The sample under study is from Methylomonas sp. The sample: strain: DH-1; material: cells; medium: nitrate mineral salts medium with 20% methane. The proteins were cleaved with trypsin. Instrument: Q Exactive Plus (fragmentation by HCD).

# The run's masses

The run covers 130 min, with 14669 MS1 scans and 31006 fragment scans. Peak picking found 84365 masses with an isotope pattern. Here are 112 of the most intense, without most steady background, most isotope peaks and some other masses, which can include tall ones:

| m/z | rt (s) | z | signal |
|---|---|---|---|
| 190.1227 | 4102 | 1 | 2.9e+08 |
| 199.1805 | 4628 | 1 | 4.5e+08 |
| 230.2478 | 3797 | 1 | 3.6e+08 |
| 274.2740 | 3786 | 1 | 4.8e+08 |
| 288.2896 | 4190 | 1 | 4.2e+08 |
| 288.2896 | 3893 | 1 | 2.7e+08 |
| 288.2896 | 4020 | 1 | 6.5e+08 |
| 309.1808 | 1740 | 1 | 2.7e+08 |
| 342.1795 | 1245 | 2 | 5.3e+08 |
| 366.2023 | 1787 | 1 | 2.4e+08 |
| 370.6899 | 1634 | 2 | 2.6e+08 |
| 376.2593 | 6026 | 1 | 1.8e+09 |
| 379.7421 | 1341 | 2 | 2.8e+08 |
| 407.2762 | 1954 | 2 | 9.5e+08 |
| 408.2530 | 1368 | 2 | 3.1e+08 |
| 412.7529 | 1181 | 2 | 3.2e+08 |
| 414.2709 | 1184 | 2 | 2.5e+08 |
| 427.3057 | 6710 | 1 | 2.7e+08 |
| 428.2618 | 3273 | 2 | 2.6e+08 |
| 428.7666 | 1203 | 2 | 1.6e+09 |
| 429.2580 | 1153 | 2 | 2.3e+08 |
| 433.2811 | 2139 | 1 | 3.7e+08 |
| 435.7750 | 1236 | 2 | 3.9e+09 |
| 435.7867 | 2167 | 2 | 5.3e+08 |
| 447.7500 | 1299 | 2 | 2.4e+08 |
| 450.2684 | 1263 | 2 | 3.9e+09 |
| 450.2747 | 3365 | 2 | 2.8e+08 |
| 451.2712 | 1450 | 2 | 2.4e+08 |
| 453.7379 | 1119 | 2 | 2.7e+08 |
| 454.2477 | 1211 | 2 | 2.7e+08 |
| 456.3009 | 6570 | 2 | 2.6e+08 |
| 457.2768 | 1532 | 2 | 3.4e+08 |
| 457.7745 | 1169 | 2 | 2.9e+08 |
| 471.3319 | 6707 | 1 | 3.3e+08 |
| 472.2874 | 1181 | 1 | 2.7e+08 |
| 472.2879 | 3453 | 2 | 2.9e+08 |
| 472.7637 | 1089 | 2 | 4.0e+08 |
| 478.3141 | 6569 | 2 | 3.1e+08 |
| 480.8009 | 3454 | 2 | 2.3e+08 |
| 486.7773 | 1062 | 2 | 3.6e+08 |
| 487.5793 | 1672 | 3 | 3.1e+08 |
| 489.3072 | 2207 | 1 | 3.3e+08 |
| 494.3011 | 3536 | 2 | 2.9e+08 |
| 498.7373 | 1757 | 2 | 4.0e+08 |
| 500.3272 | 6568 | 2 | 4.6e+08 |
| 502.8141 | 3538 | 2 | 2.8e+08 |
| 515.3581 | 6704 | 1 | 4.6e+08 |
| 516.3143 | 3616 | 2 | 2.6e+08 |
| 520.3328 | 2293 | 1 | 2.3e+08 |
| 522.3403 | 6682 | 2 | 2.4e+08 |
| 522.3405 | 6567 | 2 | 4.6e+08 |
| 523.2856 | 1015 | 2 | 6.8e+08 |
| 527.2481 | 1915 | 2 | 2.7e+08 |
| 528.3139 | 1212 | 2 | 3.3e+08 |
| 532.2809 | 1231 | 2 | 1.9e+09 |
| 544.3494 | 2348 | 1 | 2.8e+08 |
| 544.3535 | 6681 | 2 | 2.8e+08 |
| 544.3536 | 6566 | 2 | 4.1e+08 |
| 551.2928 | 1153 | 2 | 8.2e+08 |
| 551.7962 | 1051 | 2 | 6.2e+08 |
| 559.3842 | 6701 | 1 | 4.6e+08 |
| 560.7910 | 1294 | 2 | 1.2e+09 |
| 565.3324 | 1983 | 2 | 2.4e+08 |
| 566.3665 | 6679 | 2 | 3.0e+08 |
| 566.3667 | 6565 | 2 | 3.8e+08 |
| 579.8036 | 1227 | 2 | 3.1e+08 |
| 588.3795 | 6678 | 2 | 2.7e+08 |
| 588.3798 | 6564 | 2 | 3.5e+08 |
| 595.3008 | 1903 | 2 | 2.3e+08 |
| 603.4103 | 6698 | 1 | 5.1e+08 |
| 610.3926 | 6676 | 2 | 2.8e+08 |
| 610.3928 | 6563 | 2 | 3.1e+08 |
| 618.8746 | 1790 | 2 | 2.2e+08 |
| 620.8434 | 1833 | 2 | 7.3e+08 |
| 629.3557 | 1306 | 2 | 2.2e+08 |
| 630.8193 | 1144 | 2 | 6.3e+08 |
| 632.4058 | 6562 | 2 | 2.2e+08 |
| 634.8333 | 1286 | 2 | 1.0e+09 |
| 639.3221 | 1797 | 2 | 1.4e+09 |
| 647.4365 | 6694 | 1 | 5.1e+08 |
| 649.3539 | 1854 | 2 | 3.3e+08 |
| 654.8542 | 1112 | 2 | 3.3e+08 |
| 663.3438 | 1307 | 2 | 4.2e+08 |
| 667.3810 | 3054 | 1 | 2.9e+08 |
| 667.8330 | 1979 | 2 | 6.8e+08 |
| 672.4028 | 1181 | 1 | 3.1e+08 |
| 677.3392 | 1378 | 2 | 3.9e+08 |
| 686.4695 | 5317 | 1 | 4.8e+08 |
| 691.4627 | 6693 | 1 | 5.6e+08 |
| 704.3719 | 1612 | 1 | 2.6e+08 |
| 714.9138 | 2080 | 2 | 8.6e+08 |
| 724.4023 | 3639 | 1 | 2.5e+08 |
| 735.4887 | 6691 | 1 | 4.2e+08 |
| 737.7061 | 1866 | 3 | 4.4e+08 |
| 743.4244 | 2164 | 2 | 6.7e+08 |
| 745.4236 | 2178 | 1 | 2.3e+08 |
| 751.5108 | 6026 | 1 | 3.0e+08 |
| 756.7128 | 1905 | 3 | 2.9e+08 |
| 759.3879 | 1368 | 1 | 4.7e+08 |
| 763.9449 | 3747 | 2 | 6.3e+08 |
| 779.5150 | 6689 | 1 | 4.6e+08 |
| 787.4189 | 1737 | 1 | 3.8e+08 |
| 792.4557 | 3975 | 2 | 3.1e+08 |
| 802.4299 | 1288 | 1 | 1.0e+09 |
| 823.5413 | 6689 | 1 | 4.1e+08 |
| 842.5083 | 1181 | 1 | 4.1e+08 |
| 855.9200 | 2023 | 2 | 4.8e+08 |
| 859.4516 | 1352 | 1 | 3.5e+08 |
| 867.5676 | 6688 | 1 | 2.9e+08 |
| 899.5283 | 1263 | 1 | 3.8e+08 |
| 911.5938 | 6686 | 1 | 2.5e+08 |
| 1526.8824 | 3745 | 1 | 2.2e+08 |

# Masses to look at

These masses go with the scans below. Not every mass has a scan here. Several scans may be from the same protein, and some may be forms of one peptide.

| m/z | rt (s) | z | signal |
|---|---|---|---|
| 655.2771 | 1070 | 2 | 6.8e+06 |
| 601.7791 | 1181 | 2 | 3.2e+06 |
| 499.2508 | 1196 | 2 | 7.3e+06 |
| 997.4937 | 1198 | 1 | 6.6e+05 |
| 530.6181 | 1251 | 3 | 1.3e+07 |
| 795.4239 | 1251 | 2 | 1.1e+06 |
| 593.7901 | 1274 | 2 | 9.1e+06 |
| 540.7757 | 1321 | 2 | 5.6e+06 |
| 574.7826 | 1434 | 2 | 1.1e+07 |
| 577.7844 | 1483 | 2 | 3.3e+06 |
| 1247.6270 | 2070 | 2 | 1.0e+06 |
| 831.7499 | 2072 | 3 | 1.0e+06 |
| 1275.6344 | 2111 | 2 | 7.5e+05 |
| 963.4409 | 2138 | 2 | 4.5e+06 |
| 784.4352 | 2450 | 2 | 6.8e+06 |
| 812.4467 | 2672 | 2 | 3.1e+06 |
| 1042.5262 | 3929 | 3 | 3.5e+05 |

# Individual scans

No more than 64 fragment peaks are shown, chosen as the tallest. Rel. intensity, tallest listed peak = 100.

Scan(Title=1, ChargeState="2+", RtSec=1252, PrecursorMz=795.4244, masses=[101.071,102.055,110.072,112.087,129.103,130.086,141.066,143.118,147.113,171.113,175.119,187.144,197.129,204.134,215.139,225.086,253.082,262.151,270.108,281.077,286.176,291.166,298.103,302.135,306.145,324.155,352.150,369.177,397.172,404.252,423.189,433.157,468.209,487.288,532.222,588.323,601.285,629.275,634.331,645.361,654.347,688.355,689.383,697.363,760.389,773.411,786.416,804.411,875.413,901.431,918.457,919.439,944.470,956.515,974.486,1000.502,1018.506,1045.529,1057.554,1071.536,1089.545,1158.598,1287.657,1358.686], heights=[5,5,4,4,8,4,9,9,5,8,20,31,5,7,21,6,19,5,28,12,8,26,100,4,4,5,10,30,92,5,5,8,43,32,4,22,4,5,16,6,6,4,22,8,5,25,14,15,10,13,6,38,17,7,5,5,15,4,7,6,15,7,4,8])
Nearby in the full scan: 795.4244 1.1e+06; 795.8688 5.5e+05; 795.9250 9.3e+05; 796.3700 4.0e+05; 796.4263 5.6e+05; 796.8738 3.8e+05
Candidate: TLAETLGNRPQFSR (confidence 90%)
Ion assignments: imm(Q) = 101.071; imm(E) = 102.055; imm(R-17) = 112.087; y1 = 175.119; a2 = 187.144; b2-18 = 197.129; b2 = 215.139; y2 = 262.151; b3 = 286.176; int AET = 302.135; y10(2+) = 588.323; y5 = 634.331; y12(2+) = 688.355; y6-17 = 773.411; p-18(2+) = 786.416; y8-17 = 944.470; b9 = 956.515; y9-17 = 1057.554; y10-17 = 1158.598; y12-17 = 1358.686

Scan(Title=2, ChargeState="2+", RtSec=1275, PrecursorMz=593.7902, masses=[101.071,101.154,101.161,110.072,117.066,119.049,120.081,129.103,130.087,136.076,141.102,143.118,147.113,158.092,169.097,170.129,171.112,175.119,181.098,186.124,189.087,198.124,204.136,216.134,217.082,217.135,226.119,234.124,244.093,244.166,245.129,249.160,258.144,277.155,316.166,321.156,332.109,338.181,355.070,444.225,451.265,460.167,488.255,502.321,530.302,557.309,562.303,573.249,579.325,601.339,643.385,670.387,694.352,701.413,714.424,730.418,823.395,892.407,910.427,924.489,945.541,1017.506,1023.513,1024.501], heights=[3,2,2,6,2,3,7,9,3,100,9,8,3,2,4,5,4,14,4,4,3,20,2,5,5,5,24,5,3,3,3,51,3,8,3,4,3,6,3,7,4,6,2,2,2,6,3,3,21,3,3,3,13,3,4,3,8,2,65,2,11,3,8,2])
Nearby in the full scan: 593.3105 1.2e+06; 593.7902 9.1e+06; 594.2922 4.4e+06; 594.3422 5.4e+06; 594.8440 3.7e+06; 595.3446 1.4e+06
Candidate: YLSEDQIYR (confidence 99%)
Ion assignments: imm(Q) = 101.071; imm(Y) = 136.076; y1-17 = 158.092; y1 = 175.119; int SE-28 = 189.087; int SE = 217.082; int DQ = 244.093; a2 = 249.160; b2 = 277.155; y2-17 = 321.156; int SED = 332.109; y2 = 338.181; y3 = 451.265; int SEDQ = 460.167; y4-17 = 562.303; y4 = 579.325; y5 = 694.352; y6 = 823.395; y7 = 910.427; y8 = 1023.513

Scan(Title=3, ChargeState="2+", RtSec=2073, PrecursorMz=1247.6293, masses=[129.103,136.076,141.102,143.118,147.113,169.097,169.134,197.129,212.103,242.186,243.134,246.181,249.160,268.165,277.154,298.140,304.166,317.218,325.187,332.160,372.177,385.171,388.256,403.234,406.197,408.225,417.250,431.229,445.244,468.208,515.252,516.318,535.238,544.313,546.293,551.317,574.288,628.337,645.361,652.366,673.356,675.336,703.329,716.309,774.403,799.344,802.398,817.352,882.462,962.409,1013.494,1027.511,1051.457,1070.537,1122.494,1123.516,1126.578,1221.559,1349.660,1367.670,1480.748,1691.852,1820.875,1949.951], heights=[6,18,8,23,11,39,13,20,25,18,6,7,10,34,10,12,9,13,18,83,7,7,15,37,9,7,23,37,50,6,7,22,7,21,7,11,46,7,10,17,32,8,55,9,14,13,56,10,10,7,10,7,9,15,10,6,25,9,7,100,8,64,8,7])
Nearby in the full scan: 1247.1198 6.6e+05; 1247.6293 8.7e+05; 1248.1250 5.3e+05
Candidate: VPAYLEEPNIPAESTTETYAAVK selected as M+1 (confidence 99%)
Ion assignments: y1-18 = 129.103; imm(Y) = 136.076; int PA-28 = 141.102; y1 = 147.113; int PA = 169.097; a2 = 169.134; b2 = 197.129; int PN = 212.103; int LE = 243.134; y2 = 246.181; int YL-28 = 249.160; b3 = 268.165; int YL = 277.154; int PAE = 298.140; y3 = 317.218; int PNI = 325.187; int PAY = 332.160; int LEE = 372.177; int PAES = 385.171; y4 = 388.256; a4 = 403.234; int YLE = 406.197; b4 = 431.229; int PAYL = 445.244; a5 = 516.318; int YLEE = 535.238; b5 = 544.313; y5 = 551.317; int PAYLE = 574.288; a6 = 645.361; y6 = 652.366; b6 = 673.356; y13-18(2+) = 675.336; int PAYLEE = 703.329; a7 = 774.403; b7 = 802.398; y8 = 882.462; b9 = 1013.494; y10 = 1070.537; b10 = 1126.578; y13-18 = 1349.660; y13 = 1367.670; y14 = 1480.748; y16 = 1691.852; y18 = 1949.951

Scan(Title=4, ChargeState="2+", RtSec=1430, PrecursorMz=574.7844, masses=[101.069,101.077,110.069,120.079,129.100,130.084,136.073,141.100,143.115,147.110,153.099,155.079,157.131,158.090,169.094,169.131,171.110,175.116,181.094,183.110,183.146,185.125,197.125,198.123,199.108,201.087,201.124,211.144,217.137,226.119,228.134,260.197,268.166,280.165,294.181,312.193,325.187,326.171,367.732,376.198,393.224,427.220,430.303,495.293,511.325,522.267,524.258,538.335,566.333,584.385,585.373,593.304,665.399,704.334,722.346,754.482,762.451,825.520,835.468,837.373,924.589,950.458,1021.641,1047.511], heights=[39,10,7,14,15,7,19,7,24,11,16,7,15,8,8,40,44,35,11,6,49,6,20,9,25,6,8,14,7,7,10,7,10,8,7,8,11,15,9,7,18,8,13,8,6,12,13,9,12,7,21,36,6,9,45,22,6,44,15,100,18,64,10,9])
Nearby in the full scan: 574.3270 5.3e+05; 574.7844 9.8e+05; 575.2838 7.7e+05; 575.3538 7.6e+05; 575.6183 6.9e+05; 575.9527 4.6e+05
Candidate: TPLDEAEFAR (confidence 99%)
Ion assignments: imm(F) = 120.079; y1-17 = 158.090; a2 = 171.110; y1 = 175.116; b2-18 = 181.094; b2 = 199.108; int EA = 201.087; int PL = 211.144; b3-18 = 294.181; b3 = 312.193; int PLD = 326.171; y3-17 = 376.198; y3 = 393.224; b4 = 427.220; y4 = 522.267; y9(2+) = 524.258; y5 = 593.304; y6-18 = 704.334; y6 = 722.346; y7 = 837.373; y8 = 950.458; y9 = 1047.511

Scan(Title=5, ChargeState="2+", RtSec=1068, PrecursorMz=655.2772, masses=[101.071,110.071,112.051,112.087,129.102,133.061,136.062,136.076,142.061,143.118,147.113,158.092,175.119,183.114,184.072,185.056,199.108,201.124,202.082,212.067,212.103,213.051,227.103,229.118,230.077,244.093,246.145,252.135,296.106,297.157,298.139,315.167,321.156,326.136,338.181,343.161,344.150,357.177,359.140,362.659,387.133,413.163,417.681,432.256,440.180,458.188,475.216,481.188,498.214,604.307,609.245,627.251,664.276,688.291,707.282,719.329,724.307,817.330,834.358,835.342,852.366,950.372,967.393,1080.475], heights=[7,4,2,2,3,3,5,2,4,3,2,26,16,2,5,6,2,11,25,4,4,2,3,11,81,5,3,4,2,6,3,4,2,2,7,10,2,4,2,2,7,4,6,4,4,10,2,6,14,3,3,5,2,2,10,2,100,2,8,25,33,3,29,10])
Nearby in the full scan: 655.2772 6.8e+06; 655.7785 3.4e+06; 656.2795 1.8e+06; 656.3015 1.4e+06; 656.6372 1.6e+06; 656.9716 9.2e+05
Candidate: [Carbamidomethyl]-GDLDQPEC[Carbamidomethyl]YR (confidence 70%)
Ion assignments: imm(Q) = 101.071; imm(R-17) = 112.087; imm(Y) = 136.076; y1-17 = 158.092; y1 = 175.119; int PE-28 = 199.108; int DL-28 = 201.124; a2 = 202.082; b2-18 = 212.067; int PE = 227.103; int DL = 229.118; b2 = 230.077; int DQ = 244.093; a3 = 315.167; y2-17 = 321.156; y2 = 338.181; b3 = 343.161; int LDQ = 357.177; y5(2+) = 362.659; int PEC[Carbamidomethyl] = 387.133; y6-18(2+) = 417.681; b4-18 = 440.180; b4 = 458.188; y3-17 = 481.188; y3 = 498.214; y4-18 = 609.245; y4 = 627.251; y5-17 = 707.282; y5 = 724.307; y6-18 = 834.358; y6-17 = 835.342; y6 = 852.366; y7-17 = 950.372; y7 = 967.393; y8 = 1080.475

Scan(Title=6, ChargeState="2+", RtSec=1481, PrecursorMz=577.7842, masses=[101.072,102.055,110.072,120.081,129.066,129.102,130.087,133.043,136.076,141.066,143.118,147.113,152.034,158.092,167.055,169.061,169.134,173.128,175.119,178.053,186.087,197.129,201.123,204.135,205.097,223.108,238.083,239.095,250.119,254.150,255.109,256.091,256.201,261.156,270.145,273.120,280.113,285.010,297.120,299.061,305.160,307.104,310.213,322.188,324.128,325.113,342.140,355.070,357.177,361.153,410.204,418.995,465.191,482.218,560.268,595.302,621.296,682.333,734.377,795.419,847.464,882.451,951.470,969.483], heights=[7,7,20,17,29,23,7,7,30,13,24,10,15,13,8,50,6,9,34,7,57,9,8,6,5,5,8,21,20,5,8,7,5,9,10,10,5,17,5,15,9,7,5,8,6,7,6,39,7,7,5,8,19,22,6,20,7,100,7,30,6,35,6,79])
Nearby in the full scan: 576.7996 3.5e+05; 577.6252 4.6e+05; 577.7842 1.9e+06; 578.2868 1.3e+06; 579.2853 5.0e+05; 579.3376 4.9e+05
Candidate: GQSSISIC[Carbamidomethyl]FR (confidence 99%)
Ion assignments: imm(Q) = 101.072; imm(F) = 120.081; imm(C(cam)) = 133.043; a2 = 158.092; b2-17 = 169.061; int SI-28 = 173.128; y1 = 175.119; b2 = 186.087; int SI = 201.123; b3-18 = 255.109; b3-17 = 256.091; b3 = 273.120; y2-17 = 305.160; y2 = 322.188; b4-18 = 342.140; int SIC[Carbamidomethyl] = 361.153; y3-17 = 465.191; y3 = 482.218; b6 = 560.268; y4 = 595.302; y5 = 682.333; y6 = 795.419; y7 = 882.451; y8-18 = 951.470; y8 = 969.483

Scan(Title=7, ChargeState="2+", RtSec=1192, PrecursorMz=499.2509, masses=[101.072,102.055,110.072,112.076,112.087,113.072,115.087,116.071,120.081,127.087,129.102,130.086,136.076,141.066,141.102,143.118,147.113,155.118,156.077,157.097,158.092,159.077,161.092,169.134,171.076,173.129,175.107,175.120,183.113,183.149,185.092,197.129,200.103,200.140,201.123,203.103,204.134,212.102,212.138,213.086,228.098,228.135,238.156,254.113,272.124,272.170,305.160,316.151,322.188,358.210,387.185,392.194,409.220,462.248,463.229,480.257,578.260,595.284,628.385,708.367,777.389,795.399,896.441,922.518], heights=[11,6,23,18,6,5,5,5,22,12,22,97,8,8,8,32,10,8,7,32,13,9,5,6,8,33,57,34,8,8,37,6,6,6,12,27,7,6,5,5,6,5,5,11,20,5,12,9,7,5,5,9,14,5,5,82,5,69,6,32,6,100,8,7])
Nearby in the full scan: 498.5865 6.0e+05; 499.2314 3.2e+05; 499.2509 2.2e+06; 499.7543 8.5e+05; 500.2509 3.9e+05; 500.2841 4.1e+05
Candidate: TTSLDASFR (confidence 99%)
Ion assignments: imm(R-17) = 112.087; imm(F) = 120.081; int AS-18 = 141.066; y1-17 = 158.092; int AS = 159.077; int SL-28 = 173.129; a2 = 175.107; y1 = 175.120; int SL-18 = 183.113; b2-18 = 185.092; int SL = 201.123; b2 = 203.103; b3-18 = 272.124; y2-17 = 305.160; int SLD = 316.151; y2 = 322.188; int SLDA = 387.185; y3-17 = 392.194; y3 = 409.220; y4-18 = 462.248; y4-17 = 463.229; y4 = 480.257; y5-17 = 578.260; y5 = 595.284; y6 = 708.367; y7-18 = 777.389; y7 = 795.399; y8 = 896.441

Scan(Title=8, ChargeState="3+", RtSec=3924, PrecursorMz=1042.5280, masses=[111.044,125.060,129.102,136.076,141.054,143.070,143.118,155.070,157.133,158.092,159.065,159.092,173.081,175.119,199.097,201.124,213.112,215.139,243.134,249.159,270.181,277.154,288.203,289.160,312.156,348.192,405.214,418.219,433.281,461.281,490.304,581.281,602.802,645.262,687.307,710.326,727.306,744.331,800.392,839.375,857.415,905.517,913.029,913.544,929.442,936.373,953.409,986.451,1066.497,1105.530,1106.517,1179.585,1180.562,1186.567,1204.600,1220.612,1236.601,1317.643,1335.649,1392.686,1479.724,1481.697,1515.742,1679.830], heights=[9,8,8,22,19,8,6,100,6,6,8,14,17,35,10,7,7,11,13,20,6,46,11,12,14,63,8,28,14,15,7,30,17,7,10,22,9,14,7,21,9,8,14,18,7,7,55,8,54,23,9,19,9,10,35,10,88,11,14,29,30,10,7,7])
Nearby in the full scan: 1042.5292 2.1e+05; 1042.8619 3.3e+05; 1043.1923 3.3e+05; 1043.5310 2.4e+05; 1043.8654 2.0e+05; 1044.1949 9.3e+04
Candidate: YLAIGPGDFGNVIESLSGVGLLNEEYGWR (confidence 99%)
Ion assignments: imm(Y) = 136.076; y1-17 = 158.092; imm(W) = 159.092; y1 = 175.119; int SL = 201.124; int IE-28 = 215.139; int IE = 243.134; a2 = 249.159; int VGL = 270.181; b2 = 277.154; b3 = 348.192; y3 = 418.219; a4 = 433.281; b4 = 461.281; y4 = 581.281; y5 = 710.326; y6 = 839.375; y7 = 953.409; y8 = 1066.497; b11 = 1105.530; y9 = 1179.585; b12 = 1204.600; y10 = 1236.601; y12 = 1392.686; y13 = 1479.724; b15-18 = 1515.742; y15 = 1679.830

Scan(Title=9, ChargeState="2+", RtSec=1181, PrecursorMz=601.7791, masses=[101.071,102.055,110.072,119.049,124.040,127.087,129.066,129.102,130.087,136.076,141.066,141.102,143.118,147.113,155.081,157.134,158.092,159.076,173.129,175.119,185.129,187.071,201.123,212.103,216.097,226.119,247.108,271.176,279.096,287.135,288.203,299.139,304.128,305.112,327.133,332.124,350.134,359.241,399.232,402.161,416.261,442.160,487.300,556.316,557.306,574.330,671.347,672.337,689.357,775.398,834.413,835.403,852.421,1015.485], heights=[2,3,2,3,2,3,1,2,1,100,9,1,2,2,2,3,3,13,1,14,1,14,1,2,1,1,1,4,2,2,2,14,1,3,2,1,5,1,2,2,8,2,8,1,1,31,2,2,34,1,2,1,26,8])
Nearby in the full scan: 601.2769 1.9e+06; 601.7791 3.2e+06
Candidate: GEYYDSAGALR selected as M+1 (confidence 99%)
Ion assignments: int AG-28 = 101.071; imm(E) = 102.055; int AG = 129.066; imm(Y) = 136.076; int AL-28 = 157.134; y1-17 = 158.092; a2 = 159.076; y1 = 175.119; int AL = 185.129; b2 = 187.071; int SAG = 216.097; y2-17 = 271.176; int YD = 279.096; int SAGA = 287.135; y2 = 288.203; int YY-28 = 299.139; int YY = 327.133; b3-18 = 332.124; b3 = 350.134; y3 = 359.241; y4-17 = 399.232; y4 = 416.261; int YYD = 442.160; y5 = 487.300; y6-18 = 556.316; y6-17 = 557.306; y6 = 574.330; y7-18 = 671.347; y7-17 = 672.337; y7 = 689.357; y8-18 = 834.413; y8 = 852.421; y9 = 1015.485

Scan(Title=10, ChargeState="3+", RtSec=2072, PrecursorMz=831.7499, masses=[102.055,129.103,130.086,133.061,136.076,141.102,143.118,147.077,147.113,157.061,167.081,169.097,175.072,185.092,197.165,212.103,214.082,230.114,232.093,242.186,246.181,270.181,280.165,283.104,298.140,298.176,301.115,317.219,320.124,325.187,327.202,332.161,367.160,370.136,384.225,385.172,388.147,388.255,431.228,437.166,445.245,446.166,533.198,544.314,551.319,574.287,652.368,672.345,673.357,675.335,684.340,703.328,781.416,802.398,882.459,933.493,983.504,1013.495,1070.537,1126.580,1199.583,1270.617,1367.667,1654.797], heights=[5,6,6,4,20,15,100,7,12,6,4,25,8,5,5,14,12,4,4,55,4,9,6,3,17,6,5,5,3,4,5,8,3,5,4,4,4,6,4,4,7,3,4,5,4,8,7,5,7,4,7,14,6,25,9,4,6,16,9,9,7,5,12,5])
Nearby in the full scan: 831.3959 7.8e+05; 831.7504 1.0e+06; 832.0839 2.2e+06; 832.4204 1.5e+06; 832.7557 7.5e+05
Candidate: VPAYLEEPNIPAESTTETYAAVK (confidence 99%)
Ion assignments: imm(E) = 102.055; y1-18 = 129.103; y1-17 = 130.086; imm(Y) = 136.076; y1 = 147.113; y2 = 246.181; int PAE = 298.140; y3 = 317.219; int PNI = 325.187; int PAY = 332.161; int PAES = 385.172; y4 = 388.255; b4 = 431.228; int PAYL = 445.245; b5 = 544.314; y5 = 551.319; int PAYLE = 574.287; y6 = 652.368; b6 = 673.357; y13-18(2+) = 675.335; y13(2+) = 684.340; int PAYLEE = 703.328; y7 = 781.416; b7 = 802.398; y8 = 882.459; y9 = 983.504; b9 = 1013.495; y10 = 1070.537; b10 = 1126.580; y11 = 1199.583; y12 = 1270.617; y13 = 1367.667

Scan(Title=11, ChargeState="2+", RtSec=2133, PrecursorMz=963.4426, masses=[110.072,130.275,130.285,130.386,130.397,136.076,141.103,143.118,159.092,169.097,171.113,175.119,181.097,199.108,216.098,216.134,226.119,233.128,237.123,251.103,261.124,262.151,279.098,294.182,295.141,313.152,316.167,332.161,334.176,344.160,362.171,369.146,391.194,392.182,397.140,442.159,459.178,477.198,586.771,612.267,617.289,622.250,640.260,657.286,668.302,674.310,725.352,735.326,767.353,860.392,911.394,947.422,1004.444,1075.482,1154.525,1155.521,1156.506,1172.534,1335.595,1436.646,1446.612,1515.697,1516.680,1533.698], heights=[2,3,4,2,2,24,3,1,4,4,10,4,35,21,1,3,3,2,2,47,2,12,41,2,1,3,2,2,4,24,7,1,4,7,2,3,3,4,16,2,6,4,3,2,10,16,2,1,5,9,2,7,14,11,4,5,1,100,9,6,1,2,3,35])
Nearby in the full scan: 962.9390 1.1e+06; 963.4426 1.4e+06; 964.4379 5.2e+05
Candidate: DYIPTYPAGSWGPEESR selected as M+1 (confidence 99%)
Ion assignments: imm(Y) = 136.076; int PA-28 = 141.103; imm(W) = 159.092; int PA = 169.097; int PT-28 = 171.113; y1 = 175.119; int PT-18 = 181.097; int PT = 199.108; int AGS = 216.098; int PAG = 226.119; int YP-28 = 233.128; a2 = 251.103; int YP = 261.124; y2 = 262.151; b2 = 279.098; int PAGS = 313.152; int YPA = 332.161; int PTY-18 = 344.160; int PTY = 362.171; y3 = 391.194; b3 = 392.182; y11(2+) = 586.771; y5 = 617.289; y6-17 = 657.286; y12(2+) = 668.302; y6 = 674.310; y14(2+) = 767.353; y7 = 860.392; y8 = 947.422; y9 = 1004.444; y10 = 1075.482; y11-18 = 1154.525; y11-18+i = 1155.521; y11 = 1172.534; y12 = 1335.595; y13 = 1436.646; y14-18 = 1515.697; b14-18 = 1516.680; y14 = 1533.698

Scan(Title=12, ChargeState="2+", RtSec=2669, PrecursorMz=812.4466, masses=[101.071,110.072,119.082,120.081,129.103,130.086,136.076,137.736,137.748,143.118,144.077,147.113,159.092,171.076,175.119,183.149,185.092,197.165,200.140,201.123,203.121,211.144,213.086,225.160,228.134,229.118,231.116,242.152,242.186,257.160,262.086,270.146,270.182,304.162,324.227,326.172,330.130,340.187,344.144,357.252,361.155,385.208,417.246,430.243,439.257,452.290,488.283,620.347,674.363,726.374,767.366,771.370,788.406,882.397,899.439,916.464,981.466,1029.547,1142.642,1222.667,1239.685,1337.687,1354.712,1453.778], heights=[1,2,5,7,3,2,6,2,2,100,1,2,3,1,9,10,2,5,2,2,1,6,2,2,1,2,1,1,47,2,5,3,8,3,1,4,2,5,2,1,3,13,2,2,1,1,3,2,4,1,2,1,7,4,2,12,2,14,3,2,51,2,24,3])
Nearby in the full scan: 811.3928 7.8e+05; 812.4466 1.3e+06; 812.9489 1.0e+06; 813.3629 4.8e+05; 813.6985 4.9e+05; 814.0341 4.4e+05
Candidate: [Carbamidomethyl]-IVDPILQNWAIER (confidence 90%)
Ion assignments: imm(Q) = 101.071; a1 = 143.118; imm(W) = 159.092; y1 = 175.119; int PI-28 = 183.149; int DP-28 = 185.092; int PI = 211.144; int DP = 213.086; int LQ = 242.152; a2 = 242.186; b2 = 270.182; y2 = 304.162; int PIL = 324.227; int DPI = 326.172; b3 = 385.208; y3 = 417.246; int DPIL = 439.257; int PILQ = 452.290; y4 = 488.283; y10(2+) = 620.347; y5 = 674.363; y6 = 788.406; y7-17 = 899.439; y7 = 916.464; y8 = 1029.547; y9 = 1142.642; y10-17 = 1222.667; y10 = 1239.685; y11-17 = 1337.687; y11 = 1354.712; y12 = 1453.778

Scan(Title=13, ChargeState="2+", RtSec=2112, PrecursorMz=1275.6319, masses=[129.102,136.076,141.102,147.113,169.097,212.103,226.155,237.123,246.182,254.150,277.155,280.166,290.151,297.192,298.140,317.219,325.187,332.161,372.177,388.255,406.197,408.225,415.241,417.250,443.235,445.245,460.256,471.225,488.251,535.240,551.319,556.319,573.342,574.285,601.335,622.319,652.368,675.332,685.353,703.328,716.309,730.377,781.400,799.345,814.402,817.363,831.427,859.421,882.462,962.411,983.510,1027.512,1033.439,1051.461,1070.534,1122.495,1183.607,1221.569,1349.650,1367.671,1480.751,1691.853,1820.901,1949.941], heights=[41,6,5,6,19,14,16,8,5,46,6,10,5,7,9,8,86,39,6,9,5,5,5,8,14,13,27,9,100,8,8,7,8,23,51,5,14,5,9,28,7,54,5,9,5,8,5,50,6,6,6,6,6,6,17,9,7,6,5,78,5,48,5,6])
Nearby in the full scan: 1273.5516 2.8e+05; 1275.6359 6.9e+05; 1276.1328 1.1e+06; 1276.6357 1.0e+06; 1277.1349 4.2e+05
Relative to scan 10, the neutral mass is about 57.02 Da heavier. The peaks in common include scan 10's y3, y4, y5, y6, y7, y8, y9 and y13. Shifted by that mass: scan 10's b4 to 488.251, b5 to 601.335, b6 to 730.377, b7 to 859.421, b10 to 1183.607.
Candidate: [Carbamidomethyl]-VPAYLEEPNIPAESTTETYAAVK (confidence 75%)
Ion assignments: a1 = 129.102; imm(Y) = 136.076; int PA-28 = 141.102; y1 = 147.113; int PA = 169.097; int PN = 212.103; a2 = 226.155; y2 = 246.182; b2 = 254.150; int YL = 277.155; a3 = 297.192; int PAE = 298.140; y3 = 317.219; b3 = 325.187; int PAY = 332.161; int LEE = 372.177; y4 = 388.255; int YLE = 406.197; int PAYL = 445.245; a4 = 460.256; b4 = 488.251; int YLEE = 535.240; y5 = 551.319; a5 = 573.342; int PAYLE = 574.285; b5 = 601.335; int PNIPAE = 622.319; y6 = 652.368; y13-18(2+) = 675.332; int PAYLEE = 703.328; b6 = 730.377; y7 = 781.400; a7 = 831.427; b7 = 859.421; y8 = 882.462; y9 = 983.510; b10 = 1183.607; y13-18 = 1349.650; y13 = 1367.671; b13 = 1480.751; y16 = 1691.853; y17 = 1820.901; y18 = 1949.941

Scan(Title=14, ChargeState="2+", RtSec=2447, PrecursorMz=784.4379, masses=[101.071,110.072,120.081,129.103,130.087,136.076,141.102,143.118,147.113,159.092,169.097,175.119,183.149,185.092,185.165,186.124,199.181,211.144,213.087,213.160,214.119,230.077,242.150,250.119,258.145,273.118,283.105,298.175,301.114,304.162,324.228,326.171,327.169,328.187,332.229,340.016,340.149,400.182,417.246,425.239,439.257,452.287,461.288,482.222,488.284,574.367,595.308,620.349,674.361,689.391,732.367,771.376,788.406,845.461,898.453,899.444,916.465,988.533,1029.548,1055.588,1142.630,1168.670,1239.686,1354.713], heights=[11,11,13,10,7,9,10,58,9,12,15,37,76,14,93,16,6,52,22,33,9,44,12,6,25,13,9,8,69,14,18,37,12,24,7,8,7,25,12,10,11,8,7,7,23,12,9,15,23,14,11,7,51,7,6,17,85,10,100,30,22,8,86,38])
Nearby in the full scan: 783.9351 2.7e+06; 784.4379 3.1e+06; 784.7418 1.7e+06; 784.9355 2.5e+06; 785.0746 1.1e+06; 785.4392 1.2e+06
Candidate: IVDPILQNWAIER selected as M+1 (confidence 99%)
Ion assignments: imm(Q) = 101.071; imm(W) = 159.092; y1 = 175.119; int PI-28 = 183.149; int DP-28 = 185.092; a2 = 185.165; int PI = 211.144; int DP = 213.087; b2 = 213.160; int LQ = 242.150; y2 = 304.162; int PIL = 324.228; int DPI = 326.171; b3 = 328.187; y3 = 417.246; b4 = 425.239; int DPIL = 439.257; int PILQ = 452.287; y4 = 488.284; y10(2+) = 620.349; y5 = 674.361; y6-17 = 771.376; y6 = 788.406; y7-18 = 898.453; y7-17 = 899.444; y7 = 916.465; y8 = 1029.548; y9 = 1142.630; y10 = 1239.686; y11 = 1354.713

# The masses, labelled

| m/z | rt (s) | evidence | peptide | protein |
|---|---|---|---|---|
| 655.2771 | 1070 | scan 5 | [Carbamidomethyl]-GDLDQPEC[Carbamidomethyl]YR (uncertain) | zwf, if the peptide is right |
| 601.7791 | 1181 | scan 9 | GEYYDSAGALR selected as M+1 | zwf |
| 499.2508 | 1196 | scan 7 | TTSLDASFR | zwf |
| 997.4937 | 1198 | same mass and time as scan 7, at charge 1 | TTSLDASFR | zwf |
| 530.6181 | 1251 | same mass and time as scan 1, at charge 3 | TLAETLGNRPQFSR | a variant or close relative of zwf |
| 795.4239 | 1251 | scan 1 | TLAETLGNRPQFSR | a variant or close relative of zwf |
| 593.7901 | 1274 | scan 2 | YLSEDQIYR | zwf |
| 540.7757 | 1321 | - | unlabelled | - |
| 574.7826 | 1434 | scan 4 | TPLDEAEFAR | zwf |
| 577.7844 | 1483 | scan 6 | GQSSISIC[Carbamidomethyl]FR | zwf |
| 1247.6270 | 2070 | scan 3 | VPAYLEEPNIPAESTTETYAAVK selected as M+1 | zwf |
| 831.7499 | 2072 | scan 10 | VPAYLEEPNIPAESTTETYAAVK | zwf |
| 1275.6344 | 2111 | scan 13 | [Carbamidomethyl]-VPAYLEEPNIPAESTTETYAAVK (uncertain) | zwf, if the peptide is right |
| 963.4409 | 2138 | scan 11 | DYIPTYPAGSWGPEESR selected as M+1 | zwf |
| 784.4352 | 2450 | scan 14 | IVDPILQNWAIER selected as M+1 | zwf |
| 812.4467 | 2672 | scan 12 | [Carbamidomethyl]-IVDPILQNWAIER | zwf |
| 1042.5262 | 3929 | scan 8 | YLAIGPGDFGNVIESLSGVGLLNEEYGWR | zwf |

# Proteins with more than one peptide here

- Scans 1, 2, 3, 4, 6, 7, 8, 9, 10, 11, 12 and 14: 10 peptides of Glucose-6-phosphate 1-dehydrogenase (zwf, A0A291INH4, Methylomonas koyamae) or of its close relatives. Scans 5 and 13 may belong here too.